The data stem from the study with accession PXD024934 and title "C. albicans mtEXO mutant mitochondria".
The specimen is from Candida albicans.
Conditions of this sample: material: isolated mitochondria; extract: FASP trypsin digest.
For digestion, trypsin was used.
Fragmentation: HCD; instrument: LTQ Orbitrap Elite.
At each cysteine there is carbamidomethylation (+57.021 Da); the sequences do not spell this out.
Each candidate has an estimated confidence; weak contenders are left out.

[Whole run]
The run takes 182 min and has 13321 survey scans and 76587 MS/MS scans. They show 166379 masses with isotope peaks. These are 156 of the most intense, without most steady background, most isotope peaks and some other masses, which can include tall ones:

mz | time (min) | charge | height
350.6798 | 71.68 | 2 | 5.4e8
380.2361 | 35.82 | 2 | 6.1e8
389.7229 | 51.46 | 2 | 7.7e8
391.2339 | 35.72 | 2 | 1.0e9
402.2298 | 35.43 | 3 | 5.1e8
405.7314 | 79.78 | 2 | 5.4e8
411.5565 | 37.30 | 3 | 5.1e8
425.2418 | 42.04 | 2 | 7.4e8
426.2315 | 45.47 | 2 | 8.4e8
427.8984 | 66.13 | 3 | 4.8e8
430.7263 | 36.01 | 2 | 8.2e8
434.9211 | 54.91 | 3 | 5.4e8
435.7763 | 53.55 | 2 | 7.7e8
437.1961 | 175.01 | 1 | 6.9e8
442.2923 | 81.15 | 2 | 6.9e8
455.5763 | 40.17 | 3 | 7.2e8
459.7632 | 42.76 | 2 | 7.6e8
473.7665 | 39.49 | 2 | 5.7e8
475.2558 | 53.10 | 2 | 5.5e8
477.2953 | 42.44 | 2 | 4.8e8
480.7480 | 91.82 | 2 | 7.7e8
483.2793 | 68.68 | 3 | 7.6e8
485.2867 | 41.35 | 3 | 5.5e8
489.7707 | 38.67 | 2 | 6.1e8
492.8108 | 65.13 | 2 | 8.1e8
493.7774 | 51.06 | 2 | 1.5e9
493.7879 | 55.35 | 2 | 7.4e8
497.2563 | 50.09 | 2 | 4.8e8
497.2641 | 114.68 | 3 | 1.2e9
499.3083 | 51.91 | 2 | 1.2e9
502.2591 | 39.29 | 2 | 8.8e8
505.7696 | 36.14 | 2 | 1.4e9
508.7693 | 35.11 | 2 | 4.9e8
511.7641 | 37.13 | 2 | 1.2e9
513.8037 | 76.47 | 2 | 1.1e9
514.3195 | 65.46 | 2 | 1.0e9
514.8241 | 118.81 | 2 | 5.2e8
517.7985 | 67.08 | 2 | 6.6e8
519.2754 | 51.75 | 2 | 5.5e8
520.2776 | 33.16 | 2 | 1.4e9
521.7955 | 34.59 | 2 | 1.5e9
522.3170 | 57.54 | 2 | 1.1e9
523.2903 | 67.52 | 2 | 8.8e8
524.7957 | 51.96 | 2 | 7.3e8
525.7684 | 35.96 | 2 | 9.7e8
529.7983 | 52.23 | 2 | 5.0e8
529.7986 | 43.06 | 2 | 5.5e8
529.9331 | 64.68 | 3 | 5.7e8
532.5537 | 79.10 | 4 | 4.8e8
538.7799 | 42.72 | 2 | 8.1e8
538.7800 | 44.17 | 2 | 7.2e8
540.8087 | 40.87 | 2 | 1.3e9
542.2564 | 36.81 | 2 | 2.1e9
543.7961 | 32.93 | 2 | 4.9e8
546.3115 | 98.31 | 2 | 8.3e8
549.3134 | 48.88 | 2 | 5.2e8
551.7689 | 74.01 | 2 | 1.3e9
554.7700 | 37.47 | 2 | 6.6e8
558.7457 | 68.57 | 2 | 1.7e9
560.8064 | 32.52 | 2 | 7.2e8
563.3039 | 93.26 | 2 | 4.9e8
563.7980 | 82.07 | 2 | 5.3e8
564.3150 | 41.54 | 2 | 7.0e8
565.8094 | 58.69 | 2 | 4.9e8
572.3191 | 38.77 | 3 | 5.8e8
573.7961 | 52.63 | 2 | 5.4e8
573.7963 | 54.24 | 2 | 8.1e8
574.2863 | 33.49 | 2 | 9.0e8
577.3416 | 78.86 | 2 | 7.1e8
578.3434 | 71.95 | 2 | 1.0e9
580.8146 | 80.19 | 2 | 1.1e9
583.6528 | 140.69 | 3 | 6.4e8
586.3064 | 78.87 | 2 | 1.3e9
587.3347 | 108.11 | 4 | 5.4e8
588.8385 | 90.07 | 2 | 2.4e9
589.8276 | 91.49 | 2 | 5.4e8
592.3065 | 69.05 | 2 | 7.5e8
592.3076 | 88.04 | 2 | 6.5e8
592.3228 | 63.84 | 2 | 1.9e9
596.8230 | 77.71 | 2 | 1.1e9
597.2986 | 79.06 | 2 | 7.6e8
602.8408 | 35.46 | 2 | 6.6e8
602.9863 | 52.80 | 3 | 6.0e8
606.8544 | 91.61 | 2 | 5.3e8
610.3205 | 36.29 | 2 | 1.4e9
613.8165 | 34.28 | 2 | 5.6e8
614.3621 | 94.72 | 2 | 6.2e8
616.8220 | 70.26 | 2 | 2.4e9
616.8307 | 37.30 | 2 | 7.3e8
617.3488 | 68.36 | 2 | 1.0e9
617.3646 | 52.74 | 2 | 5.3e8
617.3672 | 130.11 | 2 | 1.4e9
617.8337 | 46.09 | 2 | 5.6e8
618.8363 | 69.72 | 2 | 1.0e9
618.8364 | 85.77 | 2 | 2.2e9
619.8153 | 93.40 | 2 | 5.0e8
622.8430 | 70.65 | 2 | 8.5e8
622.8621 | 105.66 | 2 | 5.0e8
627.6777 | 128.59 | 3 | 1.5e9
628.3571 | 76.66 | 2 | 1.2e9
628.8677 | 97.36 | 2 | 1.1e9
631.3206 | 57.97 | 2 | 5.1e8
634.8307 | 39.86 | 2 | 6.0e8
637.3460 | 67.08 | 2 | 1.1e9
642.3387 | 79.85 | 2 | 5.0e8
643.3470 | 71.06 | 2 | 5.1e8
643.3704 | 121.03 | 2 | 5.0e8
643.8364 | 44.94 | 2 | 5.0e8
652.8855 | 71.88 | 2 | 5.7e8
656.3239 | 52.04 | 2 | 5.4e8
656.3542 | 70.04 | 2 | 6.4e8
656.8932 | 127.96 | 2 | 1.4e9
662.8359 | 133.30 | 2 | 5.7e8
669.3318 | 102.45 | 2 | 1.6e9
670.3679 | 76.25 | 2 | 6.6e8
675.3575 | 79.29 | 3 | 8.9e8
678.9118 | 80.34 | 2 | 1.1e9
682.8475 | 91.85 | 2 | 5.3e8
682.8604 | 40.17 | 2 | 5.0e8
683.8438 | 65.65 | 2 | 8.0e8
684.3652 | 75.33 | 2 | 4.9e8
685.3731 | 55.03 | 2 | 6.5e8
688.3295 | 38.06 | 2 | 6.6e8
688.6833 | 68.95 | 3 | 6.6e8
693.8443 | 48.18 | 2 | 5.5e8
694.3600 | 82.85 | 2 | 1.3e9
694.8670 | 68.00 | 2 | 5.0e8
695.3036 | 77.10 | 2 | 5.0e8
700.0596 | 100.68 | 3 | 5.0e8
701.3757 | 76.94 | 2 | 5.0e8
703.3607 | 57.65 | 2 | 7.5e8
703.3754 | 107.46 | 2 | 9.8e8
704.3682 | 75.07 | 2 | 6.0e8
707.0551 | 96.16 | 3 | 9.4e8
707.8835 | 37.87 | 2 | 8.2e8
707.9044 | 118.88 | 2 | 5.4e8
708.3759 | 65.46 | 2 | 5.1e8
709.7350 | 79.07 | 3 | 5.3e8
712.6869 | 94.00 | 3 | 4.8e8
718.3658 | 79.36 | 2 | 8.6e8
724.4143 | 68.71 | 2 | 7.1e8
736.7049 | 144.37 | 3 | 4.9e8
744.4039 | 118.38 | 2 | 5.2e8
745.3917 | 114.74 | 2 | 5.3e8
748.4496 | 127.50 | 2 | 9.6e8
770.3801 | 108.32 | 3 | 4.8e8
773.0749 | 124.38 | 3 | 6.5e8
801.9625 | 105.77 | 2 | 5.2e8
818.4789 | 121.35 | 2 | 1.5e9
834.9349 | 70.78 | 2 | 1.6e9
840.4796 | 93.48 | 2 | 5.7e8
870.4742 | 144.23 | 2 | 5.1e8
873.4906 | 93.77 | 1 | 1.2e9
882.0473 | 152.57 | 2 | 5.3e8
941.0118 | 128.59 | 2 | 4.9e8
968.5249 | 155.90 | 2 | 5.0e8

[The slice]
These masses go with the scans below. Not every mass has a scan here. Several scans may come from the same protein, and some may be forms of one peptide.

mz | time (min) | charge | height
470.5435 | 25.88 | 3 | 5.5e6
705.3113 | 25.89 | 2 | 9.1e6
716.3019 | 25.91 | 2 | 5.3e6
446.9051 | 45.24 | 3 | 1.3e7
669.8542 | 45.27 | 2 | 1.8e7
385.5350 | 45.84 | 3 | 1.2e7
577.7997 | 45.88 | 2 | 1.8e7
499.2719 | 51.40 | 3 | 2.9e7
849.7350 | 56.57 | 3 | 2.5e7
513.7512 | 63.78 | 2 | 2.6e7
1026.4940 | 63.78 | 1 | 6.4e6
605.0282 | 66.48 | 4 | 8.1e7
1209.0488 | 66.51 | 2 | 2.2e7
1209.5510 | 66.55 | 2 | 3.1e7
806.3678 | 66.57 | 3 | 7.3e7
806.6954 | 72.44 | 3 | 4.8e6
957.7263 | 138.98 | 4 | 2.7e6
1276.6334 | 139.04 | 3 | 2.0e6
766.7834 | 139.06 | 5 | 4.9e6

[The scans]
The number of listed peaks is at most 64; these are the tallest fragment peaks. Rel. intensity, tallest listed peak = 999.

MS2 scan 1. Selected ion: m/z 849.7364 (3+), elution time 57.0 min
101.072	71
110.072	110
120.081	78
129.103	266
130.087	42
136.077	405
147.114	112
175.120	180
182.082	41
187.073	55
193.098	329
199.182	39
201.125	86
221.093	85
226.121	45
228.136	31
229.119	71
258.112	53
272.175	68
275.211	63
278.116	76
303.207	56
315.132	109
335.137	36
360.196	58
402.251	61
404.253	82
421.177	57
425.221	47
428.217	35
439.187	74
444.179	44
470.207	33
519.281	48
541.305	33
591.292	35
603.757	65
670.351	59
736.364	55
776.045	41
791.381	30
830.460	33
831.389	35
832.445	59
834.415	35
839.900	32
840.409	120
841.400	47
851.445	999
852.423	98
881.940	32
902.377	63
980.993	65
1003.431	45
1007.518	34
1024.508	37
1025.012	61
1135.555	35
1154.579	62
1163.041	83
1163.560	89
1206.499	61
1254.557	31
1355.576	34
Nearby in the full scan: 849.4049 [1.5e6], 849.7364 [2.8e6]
Top candidate: GYGGYSPTHNNDKFNDENFIKK as its M+2 isotope
Assignment confidence: 90%
Source protein: Peptidyl-prolyl cis-trans isomerase (CPR3, Q5ALM6)
Peaks accounted for: y1 at 147.114; y2 at 275.211; y8 at 1007.518; y9 at 1154.579; y14^2 at 881.940; y16^2 at 980.993; y17^2 at 1024.508; y20^2 at 1163.041; b2 at 221.093; b3 at 278.116; b4 at 335.137; y1-18 at 129.103; y1-17 at 130.087; b9-18 at 902.377; a2 at 193.098; immonium H at 110.072; immonium F at 120.081; immonium Y at 136.077; y17^2 isotope at 1025.012

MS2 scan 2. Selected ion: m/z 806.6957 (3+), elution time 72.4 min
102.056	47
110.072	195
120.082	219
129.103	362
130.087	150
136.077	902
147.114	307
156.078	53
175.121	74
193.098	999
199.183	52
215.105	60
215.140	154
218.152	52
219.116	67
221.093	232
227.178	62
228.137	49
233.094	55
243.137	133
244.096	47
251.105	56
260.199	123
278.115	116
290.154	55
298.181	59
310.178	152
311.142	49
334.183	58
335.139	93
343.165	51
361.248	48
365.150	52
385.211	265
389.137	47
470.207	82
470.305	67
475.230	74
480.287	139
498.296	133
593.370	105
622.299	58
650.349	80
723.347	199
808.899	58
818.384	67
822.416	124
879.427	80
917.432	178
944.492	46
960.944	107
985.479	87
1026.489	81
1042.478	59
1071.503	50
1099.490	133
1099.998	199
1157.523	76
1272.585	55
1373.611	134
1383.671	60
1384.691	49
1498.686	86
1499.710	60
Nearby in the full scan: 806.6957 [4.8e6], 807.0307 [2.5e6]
Top candidate: GYGGYSPTHN[Deamidated]NDKFNDENFIK
Assignment confidence: 80%
Alternatives: GYGGYSPTHNN[Deamidated]DKFNDENFIK (confidence 15%)
Source protein: Peptidyl-prolyl cis-trans isomerase (CPR3, Q5ALM6)
Peaks accounted for (top candidate): y1 at 147.114; y2 at 260.199; y5 at 650.349; y7 at 879.427; y8 at 1026.489; y11 at 1383.671; y12 at 1498.686; y13^2 at 818.384; y15^2 at 917.432; y16^2 at 960.944; y17^2 at 1042.478; y19^2 at 1099.490; b2 at 221.093; b3 at 278.115; b4 at 335.139; y1-18 at 129.103; y1-17 at 130.087; a2 at 193.098; YS-18 internal at 233.094; EN internal at 244.096; YS internal at 251.105; GGYS internal at 365.150; immonium E at 102.056; immonium H at 110.072; immonium F at 120.082; immonium Y at 136.077; y19^2 isotope at 1099.998

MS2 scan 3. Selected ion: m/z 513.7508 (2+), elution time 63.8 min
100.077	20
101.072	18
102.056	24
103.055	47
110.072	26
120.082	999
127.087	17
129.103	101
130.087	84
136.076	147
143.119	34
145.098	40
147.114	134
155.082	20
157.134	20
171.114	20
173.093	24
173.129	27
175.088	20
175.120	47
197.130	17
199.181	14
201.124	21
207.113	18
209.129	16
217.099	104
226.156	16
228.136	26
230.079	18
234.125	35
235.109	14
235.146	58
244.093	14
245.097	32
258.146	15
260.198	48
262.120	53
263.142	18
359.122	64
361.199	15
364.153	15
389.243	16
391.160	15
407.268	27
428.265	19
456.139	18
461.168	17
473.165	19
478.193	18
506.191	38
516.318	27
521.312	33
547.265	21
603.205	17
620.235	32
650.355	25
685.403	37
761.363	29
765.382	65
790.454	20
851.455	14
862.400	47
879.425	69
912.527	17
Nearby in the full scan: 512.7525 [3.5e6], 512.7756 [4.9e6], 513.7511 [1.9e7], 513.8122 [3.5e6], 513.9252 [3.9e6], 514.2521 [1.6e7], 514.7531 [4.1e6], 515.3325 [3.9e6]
Top candidate: FNDENFIK
Assignment confidence: 99%
Source protein: Peptidyl-prolyl cis-trans isomerase (CPR3, Q5ALM6)
Peaks accounted for: y1 at 147.114; y2 at 260.198; y3 at 407.268; y4 at 521.312; y5 at 650.355; y6 at 765.382; y7 at 879.425; b2 at 262.120; b4 at 506.191; b5 at 620.235; y1-18 at 129.103; y1-17 at 130.087; y7-17 at 862.400; b5-17 at 603.205; a2 at 234.125; a4 at 478.193; ND internal at 230.079; EN internal at 244.093; NDE internal at 359.122; ENF internal at 391.160; NDEN internal at 473.165; immonium E at 102.056; immonium F at 120.082

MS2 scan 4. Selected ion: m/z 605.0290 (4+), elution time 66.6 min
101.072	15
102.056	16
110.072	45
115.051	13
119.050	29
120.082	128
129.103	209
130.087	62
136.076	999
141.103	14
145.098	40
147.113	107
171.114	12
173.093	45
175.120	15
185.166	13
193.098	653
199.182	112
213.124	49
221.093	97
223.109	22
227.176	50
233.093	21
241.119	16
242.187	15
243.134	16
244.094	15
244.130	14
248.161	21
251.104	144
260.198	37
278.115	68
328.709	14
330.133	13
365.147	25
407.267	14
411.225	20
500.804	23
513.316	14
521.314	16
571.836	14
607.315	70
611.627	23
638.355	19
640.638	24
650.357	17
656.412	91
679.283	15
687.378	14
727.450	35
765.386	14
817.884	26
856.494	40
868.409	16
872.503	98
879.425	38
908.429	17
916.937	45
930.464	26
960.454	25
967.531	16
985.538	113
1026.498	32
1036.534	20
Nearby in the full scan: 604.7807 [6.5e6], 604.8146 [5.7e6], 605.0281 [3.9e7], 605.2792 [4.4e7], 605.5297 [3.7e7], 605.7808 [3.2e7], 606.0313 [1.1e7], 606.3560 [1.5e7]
Against scan 3, the neutral mass is about 1390.60 Da heavier. Recurring here: that scan's y1, y2, y3, y4, y5, y6 and y7.
Top candidate: GYGGYSPTHNNDKFNDENFIK
Assignment confidence: 99%
Source protein: Peptidyl-prolyl cis-trans isomerase (CPR3, Q5ALM6)
Peaks accounted for: y1 at 147.113; y2 at 260.198; y3 at 407.267; y4 at 521.314; y5 at 650.357; y6 at 765.386; y7 at 879.425; y8 at 1026.498; y13^2 at 817.884; y14^2 at 868.409; y15^2 at 916.937; y15^3 at 611.627; y16^2 at 960.454; y16^3 at 640.638; b2 at 221.093; b3 at 278.115; y1-18 at 129.103; y1-17 at 130.087; y2-18 at 242.187; y15-17^2 at 908.429; a2 at 193.098; GG internal at 115.051; YS-28 internal at 223.109; YS-18 internal at 233.093; EN internal at 244.094; DK internal at 244.130; YS internal at 251.104; GGYS internal at 365.147; PTHNND internal at 679.283; immonium E at 102.056; immonium H at 110.072; immonium F at 120.082; immonium Y at 136.076

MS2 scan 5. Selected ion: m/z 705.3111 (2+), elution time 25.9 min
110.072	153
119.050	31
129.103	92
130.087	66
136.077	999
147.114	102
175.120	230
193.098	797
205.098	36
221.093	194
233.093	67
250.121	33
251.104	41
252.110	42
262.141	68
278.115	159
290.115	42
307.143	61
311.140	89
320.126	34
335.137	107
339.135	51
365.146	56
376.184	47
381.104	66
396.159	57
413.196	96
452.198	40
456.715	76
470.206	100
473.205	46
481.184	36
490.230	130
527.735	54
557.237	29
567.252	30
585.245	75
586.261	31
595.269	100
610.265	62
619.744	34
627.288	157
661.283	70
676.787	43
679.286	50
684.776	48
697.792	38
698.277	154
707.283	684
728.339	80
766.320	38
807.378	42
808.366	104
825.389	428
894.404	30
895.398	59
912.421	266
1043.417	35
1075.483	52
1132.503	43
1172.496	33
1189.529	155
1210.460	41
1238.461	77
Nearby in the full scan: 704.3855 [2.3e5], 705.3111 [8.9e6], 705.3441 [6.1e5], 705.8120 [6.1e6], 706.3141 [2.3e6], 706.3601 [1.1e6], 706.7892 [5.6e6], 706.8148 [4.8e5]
Relative to scan 4, this peptide measures about 1007.48 Da lighter. Recurring here: that scan's b2, b3 and y1. Shifted by that mass, divided by the ion's charge: scan 4's y15^2 to 413.196 (y7^2 here), y16^2 to 456.715 (y8^2 here).
Top candidate: GYGGYSPTHNNDK
Assignment confidence: 99%
Source protein: Peptidyl-prolyl cis-trans isomerase (CPR3, Q5ALM6)
Peaks accounted for: y1 at 147.114; y2 at 262.141; y3 at 376.184; y4 at 490.230; y5 at 627.288; y6 at 728.339; y7 at 825.389; y7^2 at 413.196; y8 at 912.421; y8^2 at 456.715; y9 at 1075.483; y10 at 1132.503; y11 at 1189.529; y11^2 at 595.269; b2 at 221.093; b3 at 278.115; b4 at 335.137; y1-18 at 129.103; y1-17 at 130.087; y4-17 at 473.205; y5-17 at 610.265; y7-18 at 807.378; y7-17 at 808.366; y8-18 at 894.404; y8-17 at 895.398; y11-17 at 1172.496; y11-18^2 at 586.261; a2 at 193.098; a3 at 250.121; a4 at 307.143; YS-18 internal at 233.093; YS internal at 251.104; HN internal at 252.110; GGYS internal at 365.146; HNND internal at 481.184; PTHNND internal at 679.286; immonium H at 110.072; immonium Y at 136.077

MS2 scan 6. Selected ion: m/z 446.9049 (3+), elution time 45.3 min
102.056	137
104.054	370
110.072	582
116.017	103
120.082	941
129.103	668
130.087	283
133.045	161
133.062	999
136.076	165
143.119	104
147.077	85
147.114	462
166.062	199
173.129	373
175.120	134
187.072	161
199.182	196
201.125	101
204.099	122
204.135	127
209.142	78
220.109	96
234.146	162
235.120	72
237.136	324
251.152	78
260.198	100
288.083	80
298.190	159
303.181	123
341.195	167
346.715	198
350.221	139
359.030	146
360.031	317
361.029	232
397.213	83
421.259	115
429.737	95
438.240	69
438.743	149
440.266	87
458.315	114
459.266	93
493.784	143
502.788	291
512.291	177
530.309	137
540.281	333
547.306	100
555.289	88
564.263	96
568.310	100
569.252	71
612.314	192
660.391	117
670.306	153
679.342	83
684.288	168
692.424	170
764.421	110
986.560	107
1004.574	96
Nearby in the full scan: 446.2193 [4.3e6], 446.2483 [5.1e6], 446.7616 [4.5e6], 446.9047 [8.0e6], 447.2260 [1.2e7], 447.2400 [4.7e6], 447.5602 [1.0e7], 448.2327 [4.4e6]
Top candidate: KHDRPGLLSMAN
Assignment confidence: 85%
Source protein: Peptidyl-prolyl cis-trans isomerase (CPR3, Q5ALM6)
Peaks accounted for: y1 at 133.062; y2 at 204.099; b9 at 1004.574; b9^2 at 502.788; b10^2 at 568.310; y2-17 at 187.072; b9-18 at 986.560; b9-18^2 at 493.784; immonium M at 104.054; immonium H at 110.072

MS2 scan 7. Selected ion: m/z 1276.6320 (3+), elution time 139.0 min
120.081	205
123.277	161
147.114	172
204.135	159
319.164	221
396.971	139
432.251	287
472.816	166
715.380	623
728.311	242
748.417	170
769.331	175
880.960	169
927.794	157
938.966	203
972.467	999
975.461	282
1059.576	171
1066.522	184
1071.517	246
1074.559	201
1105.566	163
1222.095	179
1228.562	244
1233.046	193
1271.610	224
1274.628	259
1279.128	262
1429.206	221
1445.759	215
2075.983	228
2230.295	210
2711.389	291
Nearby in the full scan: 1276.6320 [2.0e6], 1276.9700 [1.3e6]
Top candidate: KHDRPGLLSMANAGPNTN[Deamidated]GSQFFITTVPCPWLDGK
Assignment confidence: 45%
Source protein: Peptidyl-prolyl cis-trans isomerase (CPR3, Q5ALM6), if the peptide is right
Peaks accounted for: y1 at 147.114; y2 at 204.135; y3 at 319.164; y4 at 432.251; y6 at 715.380; y8 at 972.467; y9 at 1071.517; b17^2 at 880.960; immonium F at 120.081

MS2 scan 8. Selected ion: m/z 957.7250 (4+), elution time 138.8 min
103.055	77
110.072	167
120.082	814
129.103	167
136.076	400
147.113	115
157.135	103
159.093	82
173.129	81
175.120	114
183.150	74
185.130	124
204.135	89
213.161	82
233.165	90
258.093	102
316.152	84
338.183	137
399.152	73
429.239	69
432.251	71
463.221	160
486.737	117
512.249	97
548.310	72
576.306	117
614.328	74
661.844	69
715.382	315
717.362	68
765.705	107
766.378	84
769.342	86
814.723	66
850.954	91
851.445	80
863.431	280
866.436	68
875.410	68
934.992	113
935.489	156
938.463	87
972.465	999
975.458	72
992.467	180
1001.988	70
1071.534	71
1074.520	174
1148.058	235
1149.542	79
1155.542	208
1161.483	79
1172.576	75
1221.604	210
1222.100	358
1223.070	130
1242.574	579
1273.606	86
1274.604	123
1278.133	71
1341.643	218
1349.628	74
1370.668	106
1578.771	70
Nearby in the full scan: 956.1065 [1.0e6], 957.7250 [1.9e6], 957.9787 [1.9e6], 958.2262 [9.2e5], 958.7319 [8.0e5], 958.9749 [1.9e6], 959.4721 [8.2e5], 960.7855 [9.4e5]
Top candidate: KHDRPGLLSMANAGPNTN[Deamidated]GSQFFITTVPCPWLDGK
Assignment confidence: 55%
Alternatives: KHDRPGLLSMAN[Deamidated]AGPNTNGSQFFITTVPCPWLDGK (confidence 15%); KHDRPGLLSMANAGPN[Deamidated]TNGSQFFITTVPCPWLDGK (confidence 15%)
Source protein: Peptidyl-prolyl cis-trans isomerase (CPR3, Q5ALM6)
Peaks accounted for (top candidate): y1 at 147.113; y2 at 204.135; y4 at 432.251; y6 at 715.382; y7 at 875.410; y8 at 972.465; y8^2 at 486.737; y9 at 1071.534; y10 at 1172.576; b18^2 at 938.463; b21^2 at 1074.520; b22^2 at 1148.058; b22^3 at 765.705; b23^2 at 1221.604; b23^3 at 814.723; b24^2 at 1278.133; y1-18 at 129.103; y10-17 at 1155.542; b20-17^2 at 1001.988; b26-17^2 at 1370.668; PC internal at 258.093; PWLD internal at 512.249; PCPWLD internal at 769.342; immonium H at 110.072; immonium F at 120.082; immonium W at 159.093; b23^2 isotope at 1222.100

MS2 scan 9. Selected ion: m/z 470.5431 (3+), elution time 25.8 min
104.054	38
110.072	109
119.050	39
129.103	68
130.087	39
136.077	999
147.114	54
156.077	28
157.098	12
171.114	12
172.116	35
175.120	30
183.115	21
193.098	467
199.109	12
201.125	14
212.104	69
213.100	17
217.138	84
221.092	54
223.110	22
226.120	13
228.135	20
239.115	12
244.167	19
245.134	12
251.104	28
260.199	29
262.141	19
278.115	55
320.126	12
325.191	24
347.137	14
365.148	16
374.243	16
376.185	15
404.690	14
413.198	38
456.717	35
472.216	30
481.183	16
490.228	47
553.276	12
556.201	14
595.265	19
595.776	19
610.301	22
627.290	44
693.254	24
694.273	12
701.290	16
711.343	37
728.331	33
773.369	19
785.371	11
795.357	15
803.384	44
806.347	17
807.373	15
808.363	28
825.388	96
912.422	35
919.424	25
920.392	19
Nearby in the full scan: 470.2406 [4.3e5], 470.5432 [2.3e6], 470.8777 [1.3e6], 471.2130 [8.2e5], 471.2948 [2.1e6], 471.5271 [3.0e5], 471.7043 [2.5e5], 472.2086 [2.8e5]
Same neutral mass as scan 5, in a different charge state and at about the same time. Recurring here: scan 5's y4, y5, y6, y7, y7^2, y8, y8^2 and y11^2.
Top candidate: GYGGYSPTHNNDK
Assignment confidence: 99%
Source protein: Peptidyl-prolyl cis-trans isomerase (CPR3, Q5ALM6)
Peaks accounted for: y1 at 147.114; y2 at 262.141; y3 at 376.185; y4 at 490.228; y5 at 627.290; y6 at 728.331; y7 at 825.388; y7^2 at 413.198; y8 at 912.422; y8^2 at 456.717; y11^2 at 595.265; b2 at 221.092; b3 at 278.115; b9 at 920.392; y1-18 at 129.103; y1-17 at 130.087; y4-18 at 472.216; y7-18 at 807.373; y7-17 at 808.363; a2 at 193.098; PT-28 internal at 171.114; PT internal at 199.109; YS-28 internal at 223.110; TH internal at 239.115; YS internal at 251.104; GGYS internal at 365.148; HNND internal at 481.183; immonium H at 110.072; immonium Y at 136.077

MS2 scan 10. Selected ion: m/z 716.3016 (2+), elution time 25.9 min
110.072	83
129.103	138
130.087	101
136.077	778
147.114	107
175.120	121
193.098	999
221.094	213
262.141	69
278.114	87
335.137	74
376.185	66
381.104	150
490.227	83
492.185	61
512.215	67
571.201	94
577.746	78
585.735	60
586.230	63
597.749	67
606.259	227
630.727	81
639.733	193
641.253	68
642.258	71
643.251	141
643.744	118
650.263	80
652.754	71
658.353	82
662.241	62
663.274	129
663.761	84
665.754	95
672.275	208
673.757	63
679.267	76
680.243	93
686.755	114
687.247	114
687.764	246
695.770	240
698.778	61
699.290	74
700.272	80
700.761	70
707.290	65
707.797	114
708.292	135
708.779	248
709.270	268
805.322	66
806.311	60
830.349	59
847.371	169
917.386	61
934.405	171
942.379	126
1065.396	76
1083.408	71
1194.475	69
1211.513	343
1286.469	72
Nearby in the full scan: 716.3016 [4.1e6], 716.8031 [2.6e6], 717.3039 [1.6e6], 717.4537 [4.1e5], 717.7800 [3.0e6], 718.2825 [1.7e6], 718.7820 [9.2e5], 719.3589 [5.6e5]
Top candidate: unassigned

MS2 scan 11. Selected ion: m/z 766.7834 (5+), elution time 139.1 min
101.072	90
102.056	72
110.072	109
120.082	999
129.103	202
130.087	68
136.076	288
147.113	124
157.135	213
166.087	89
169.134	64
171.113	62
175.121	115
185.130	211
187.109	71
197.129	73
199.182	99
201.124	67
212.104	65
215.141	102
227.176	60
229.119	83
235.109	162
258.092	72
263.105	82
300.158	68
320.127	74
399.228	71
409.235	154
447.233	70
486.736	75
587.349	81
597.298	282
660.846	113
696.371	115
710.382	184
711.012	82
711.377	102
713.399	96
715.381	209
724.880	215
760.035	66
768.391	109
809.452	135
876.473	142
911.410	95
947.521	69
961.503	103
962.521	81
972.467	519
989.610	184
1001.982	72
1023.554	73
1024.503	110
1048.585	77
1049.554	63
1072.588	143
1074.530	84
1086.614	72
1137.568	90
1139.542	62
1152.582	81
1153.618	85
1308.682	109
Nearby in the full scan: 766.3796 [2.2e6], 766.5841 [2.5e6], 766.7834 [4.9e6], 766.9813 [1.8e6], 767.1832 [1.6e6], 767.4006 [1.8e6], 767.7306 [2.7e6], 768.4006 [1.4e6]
Top candidate: KHDRPGLLSMANAGPNTN[Deamidated]GSQFFITTVPCPWLDGK as its M+2 isotope
Assignment confidence: 50%
Alternatives: KHDRPGLLSMANAGPN[Deamidated]TNGSQFFITTVPCPWLDGK as its M+2 isotope (confidence 10%)
Source protein: Peptidyl-prolyl cis-trans isomerase (CPR3, Q5ALM6), if the peptide is right
Peaks accounted for (top candidate): y1 at 147.113; y6 at 715.381; y8 at 972.467; y8^2 at 486.736; b12^2 at 660.846; b13^2 at 696.371; b14^2 at 724.880; b21^2 at 1074.530; y1-18 at 129.103; y1-17 at 130.087; y2-17 at 187.109; b20-17^2 at 1001.982; b22-17^2 at 1139.542; TTVP internal at 399.228; immonium Q at 101.072; immonium H at 110.072; immonium F at 120.082

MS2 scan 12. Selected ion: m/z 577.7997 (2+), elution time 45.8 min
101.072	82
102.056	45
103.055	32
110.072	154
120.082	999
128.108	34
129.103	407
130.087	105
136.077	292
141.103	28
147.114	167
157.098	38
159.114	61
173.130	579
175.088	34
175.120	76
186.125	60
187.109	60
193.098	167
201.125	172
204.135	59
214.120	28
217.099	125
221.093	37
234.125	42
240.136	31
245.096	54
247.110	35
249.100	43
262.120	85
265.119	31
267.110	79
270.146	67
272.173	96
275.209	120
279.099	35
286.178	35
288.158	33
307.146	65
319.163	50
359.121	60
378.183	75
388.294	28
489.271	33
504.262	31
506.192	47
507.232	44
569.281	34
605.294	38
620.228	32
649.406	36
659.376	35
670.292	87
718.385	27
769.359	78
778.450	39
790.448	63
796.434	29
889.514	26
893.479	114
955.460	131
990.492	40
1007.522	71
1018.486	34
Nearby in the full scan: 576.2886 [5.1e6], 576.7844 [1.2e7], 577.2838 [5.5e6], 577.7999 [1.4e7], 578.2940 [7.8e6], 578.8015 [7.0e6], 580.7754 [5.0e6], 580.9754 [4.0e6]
Relative to scan 3, this peptide measures about 128.10 Da heavier. The peaks in common include scan 3's b2, b4 and y1. Moved by the same mass: scan 3's y2 to 388.294 (y3 here), y4 to 649.406 (y5 here), y5 to 778.450 (y6 here), y6 to 893.479 (y7 here), y7 to 1007.522 (y8 here).
Top candidate: FNDENFIKK
Assignment confidence: 99%
Source protein: Peptidyl-prolyl cis-trans isomerase (CPR3, Q5ALM6)
Peaks accounted for: y1 at 147.114; y2 at 275.209; y3 at 388.294; y5 at 649.406; y6 at 778.450; y7 at 893.479; y8 at 1007.522; y8^2 at 504.262; b2 at 262.120; b4 at 506.192; y1-18 at 129.103; y1-17 at 130.087; y8-17 at 990.492; b2-17 at 245.096; a2 at 234.125; p-17^2 at 569.281; NDE internal at 359.121; immonium E at 102.056; immonium F at 120.082

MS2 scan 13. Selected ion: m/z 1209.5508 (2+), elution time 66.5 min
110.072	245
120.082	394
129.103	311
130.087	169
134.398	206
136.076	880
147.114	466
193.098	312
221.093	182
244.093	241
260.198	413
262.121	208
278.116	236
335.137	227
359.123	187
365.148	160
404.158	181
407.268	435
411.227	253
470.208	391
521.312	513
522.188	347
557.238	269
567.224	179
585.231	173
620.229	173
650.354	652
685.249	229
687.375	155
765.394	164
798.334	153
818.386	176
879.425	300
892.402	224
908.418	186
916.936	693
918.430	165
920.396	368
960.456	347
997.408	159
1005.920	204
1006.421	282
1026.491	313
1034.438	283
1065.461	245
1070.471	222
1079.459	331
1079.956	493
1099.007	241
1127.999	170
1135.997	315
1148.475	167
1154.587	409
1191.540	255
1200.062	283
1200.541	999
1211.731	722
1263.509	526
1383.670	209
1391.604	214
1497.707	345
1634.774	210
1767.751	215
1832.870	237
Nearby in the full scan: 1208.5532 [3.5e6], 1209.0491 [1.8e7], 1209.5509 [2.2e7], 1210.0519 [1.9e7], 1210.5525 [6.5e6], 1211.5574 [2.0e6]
Top candidate: GYGGYSPTHNNDKFNDENFIK as its M+1 isotope
Assignment confidence: 99%
Source protein: Peptidyl-prolyl cis-trans isomerase (CPR3, Q5ALM6)
Peaks accounted for: y1 at 147.114; y2 at 260.198; y3 at 407.268; y4 at 521.312; y5 at 650.354; y7 at 879.425; y8 at 1026.491; y9 at 1154.587; y11 at 1383.670; y12 at 1497.707; y13 at 1634.774; y15 at 1832.870; y15^2 at 916.936; y16^2 at 960.456; y19^2 at 1099.007; b2 at 221.093; b3 at 278.116; b4 at 335.137; b6 at 585.231; b9 at 920.396; b10 at 1034.438; b11 at 1148.475; b12 at 1263.509; b13 at 1391.604; b16 at 1767.751; b18^2 at 1005.920; b19^2 at 1079.459; b20^2 at 1135.997; y1-18 at 129.103; y1-17 at 130.087; y15-17^2 at 908.418; b6-18 at 567.224; b18-17^2 at 997.408; a2 at 193.098; a6 at 557.238; a9 at 892.402; p-17^2 at 1200.541; EN internal at 244.093; FN internal at 262.121; NDE internal at 359.123; GGYS internal at 365.148; immonium H at 110.072; immonium F at 120.082; immonium Y at 136.076; b18^2 isotope at 1006.421; b19^2 isotope at 1079.956

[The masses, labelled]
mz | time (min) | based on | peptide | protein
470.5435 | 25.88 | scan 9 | GYGGYSPTHNNDK | CPR3
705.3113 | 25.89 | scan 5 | GYGGYSPTHNNDK | CPR3
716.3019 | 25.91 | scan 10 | not assigned | -
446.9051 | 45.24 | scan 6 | KHDRPGLLSMAN | CPR3
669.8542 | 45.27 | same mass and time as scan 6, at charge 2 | KHDRPGLLSMAN | CPR3
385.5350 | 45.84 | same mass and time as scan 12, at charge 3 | FNDENFIKK | CPR3
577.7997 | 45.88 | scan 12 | FNDENFIKK | CPR3
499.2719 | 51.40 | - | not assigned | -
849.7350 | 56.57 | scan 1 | GYGGYSPTHNNDKFNDENFIKK as its M+2 isotope | CPR3
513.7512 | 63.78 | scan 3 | FNDENFIK | CPR3
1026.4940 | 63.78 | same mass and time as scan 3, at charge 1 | FNDENFIK | CPR3
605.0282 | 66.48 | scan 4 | GYGGYSPTHNNDKFNDENFIK | CPR3
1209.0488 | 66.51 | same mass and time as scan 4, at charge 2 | GYGGYSPTHNNDKFNDENFIK | CPR3
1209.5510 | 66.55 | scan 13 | GYGGYSPTHNNDKFNDENFIK as its M+1 isotope | CPR3
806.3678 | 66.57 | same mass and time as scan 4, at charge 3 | GYGGYSPTHNNDKFNDENFIK | CPR3
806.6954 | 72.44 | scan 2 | GYGGYSPTHN[Deamidated]NDKFNDENFIK (site uncertain) | CPR3
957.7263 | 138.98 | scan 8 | KHDRPGLLSMANAGPNTN[Deamidated]GSQFFITTVPCPWLDGK (site uncertain) | CPR3
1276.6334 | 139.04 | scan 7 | KHDRPGLLSMANAGPNTN[Deamidated]GSQFFITTVPCPWLDGK (only a guess) | CPR3, if the peptide is right
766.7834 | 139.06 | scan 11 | KHDRPGLLSMANAGPNTN[Deamidated]GSQFFITTVPCPWLDGK as its M+2 isotope (only a guess) | CPR3, if the peptide is right

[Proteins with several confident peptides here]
- Scans 1, 2, 3, 4, 5, 6, 8, 9, 12 and 13: 7 peptides of Peptidyl-prolyl cis-trans isomerase (CPR3, Q5ALM6). These scans cover residues 95-150 of its 191 residues. Scans 7 and 11 may belong here too.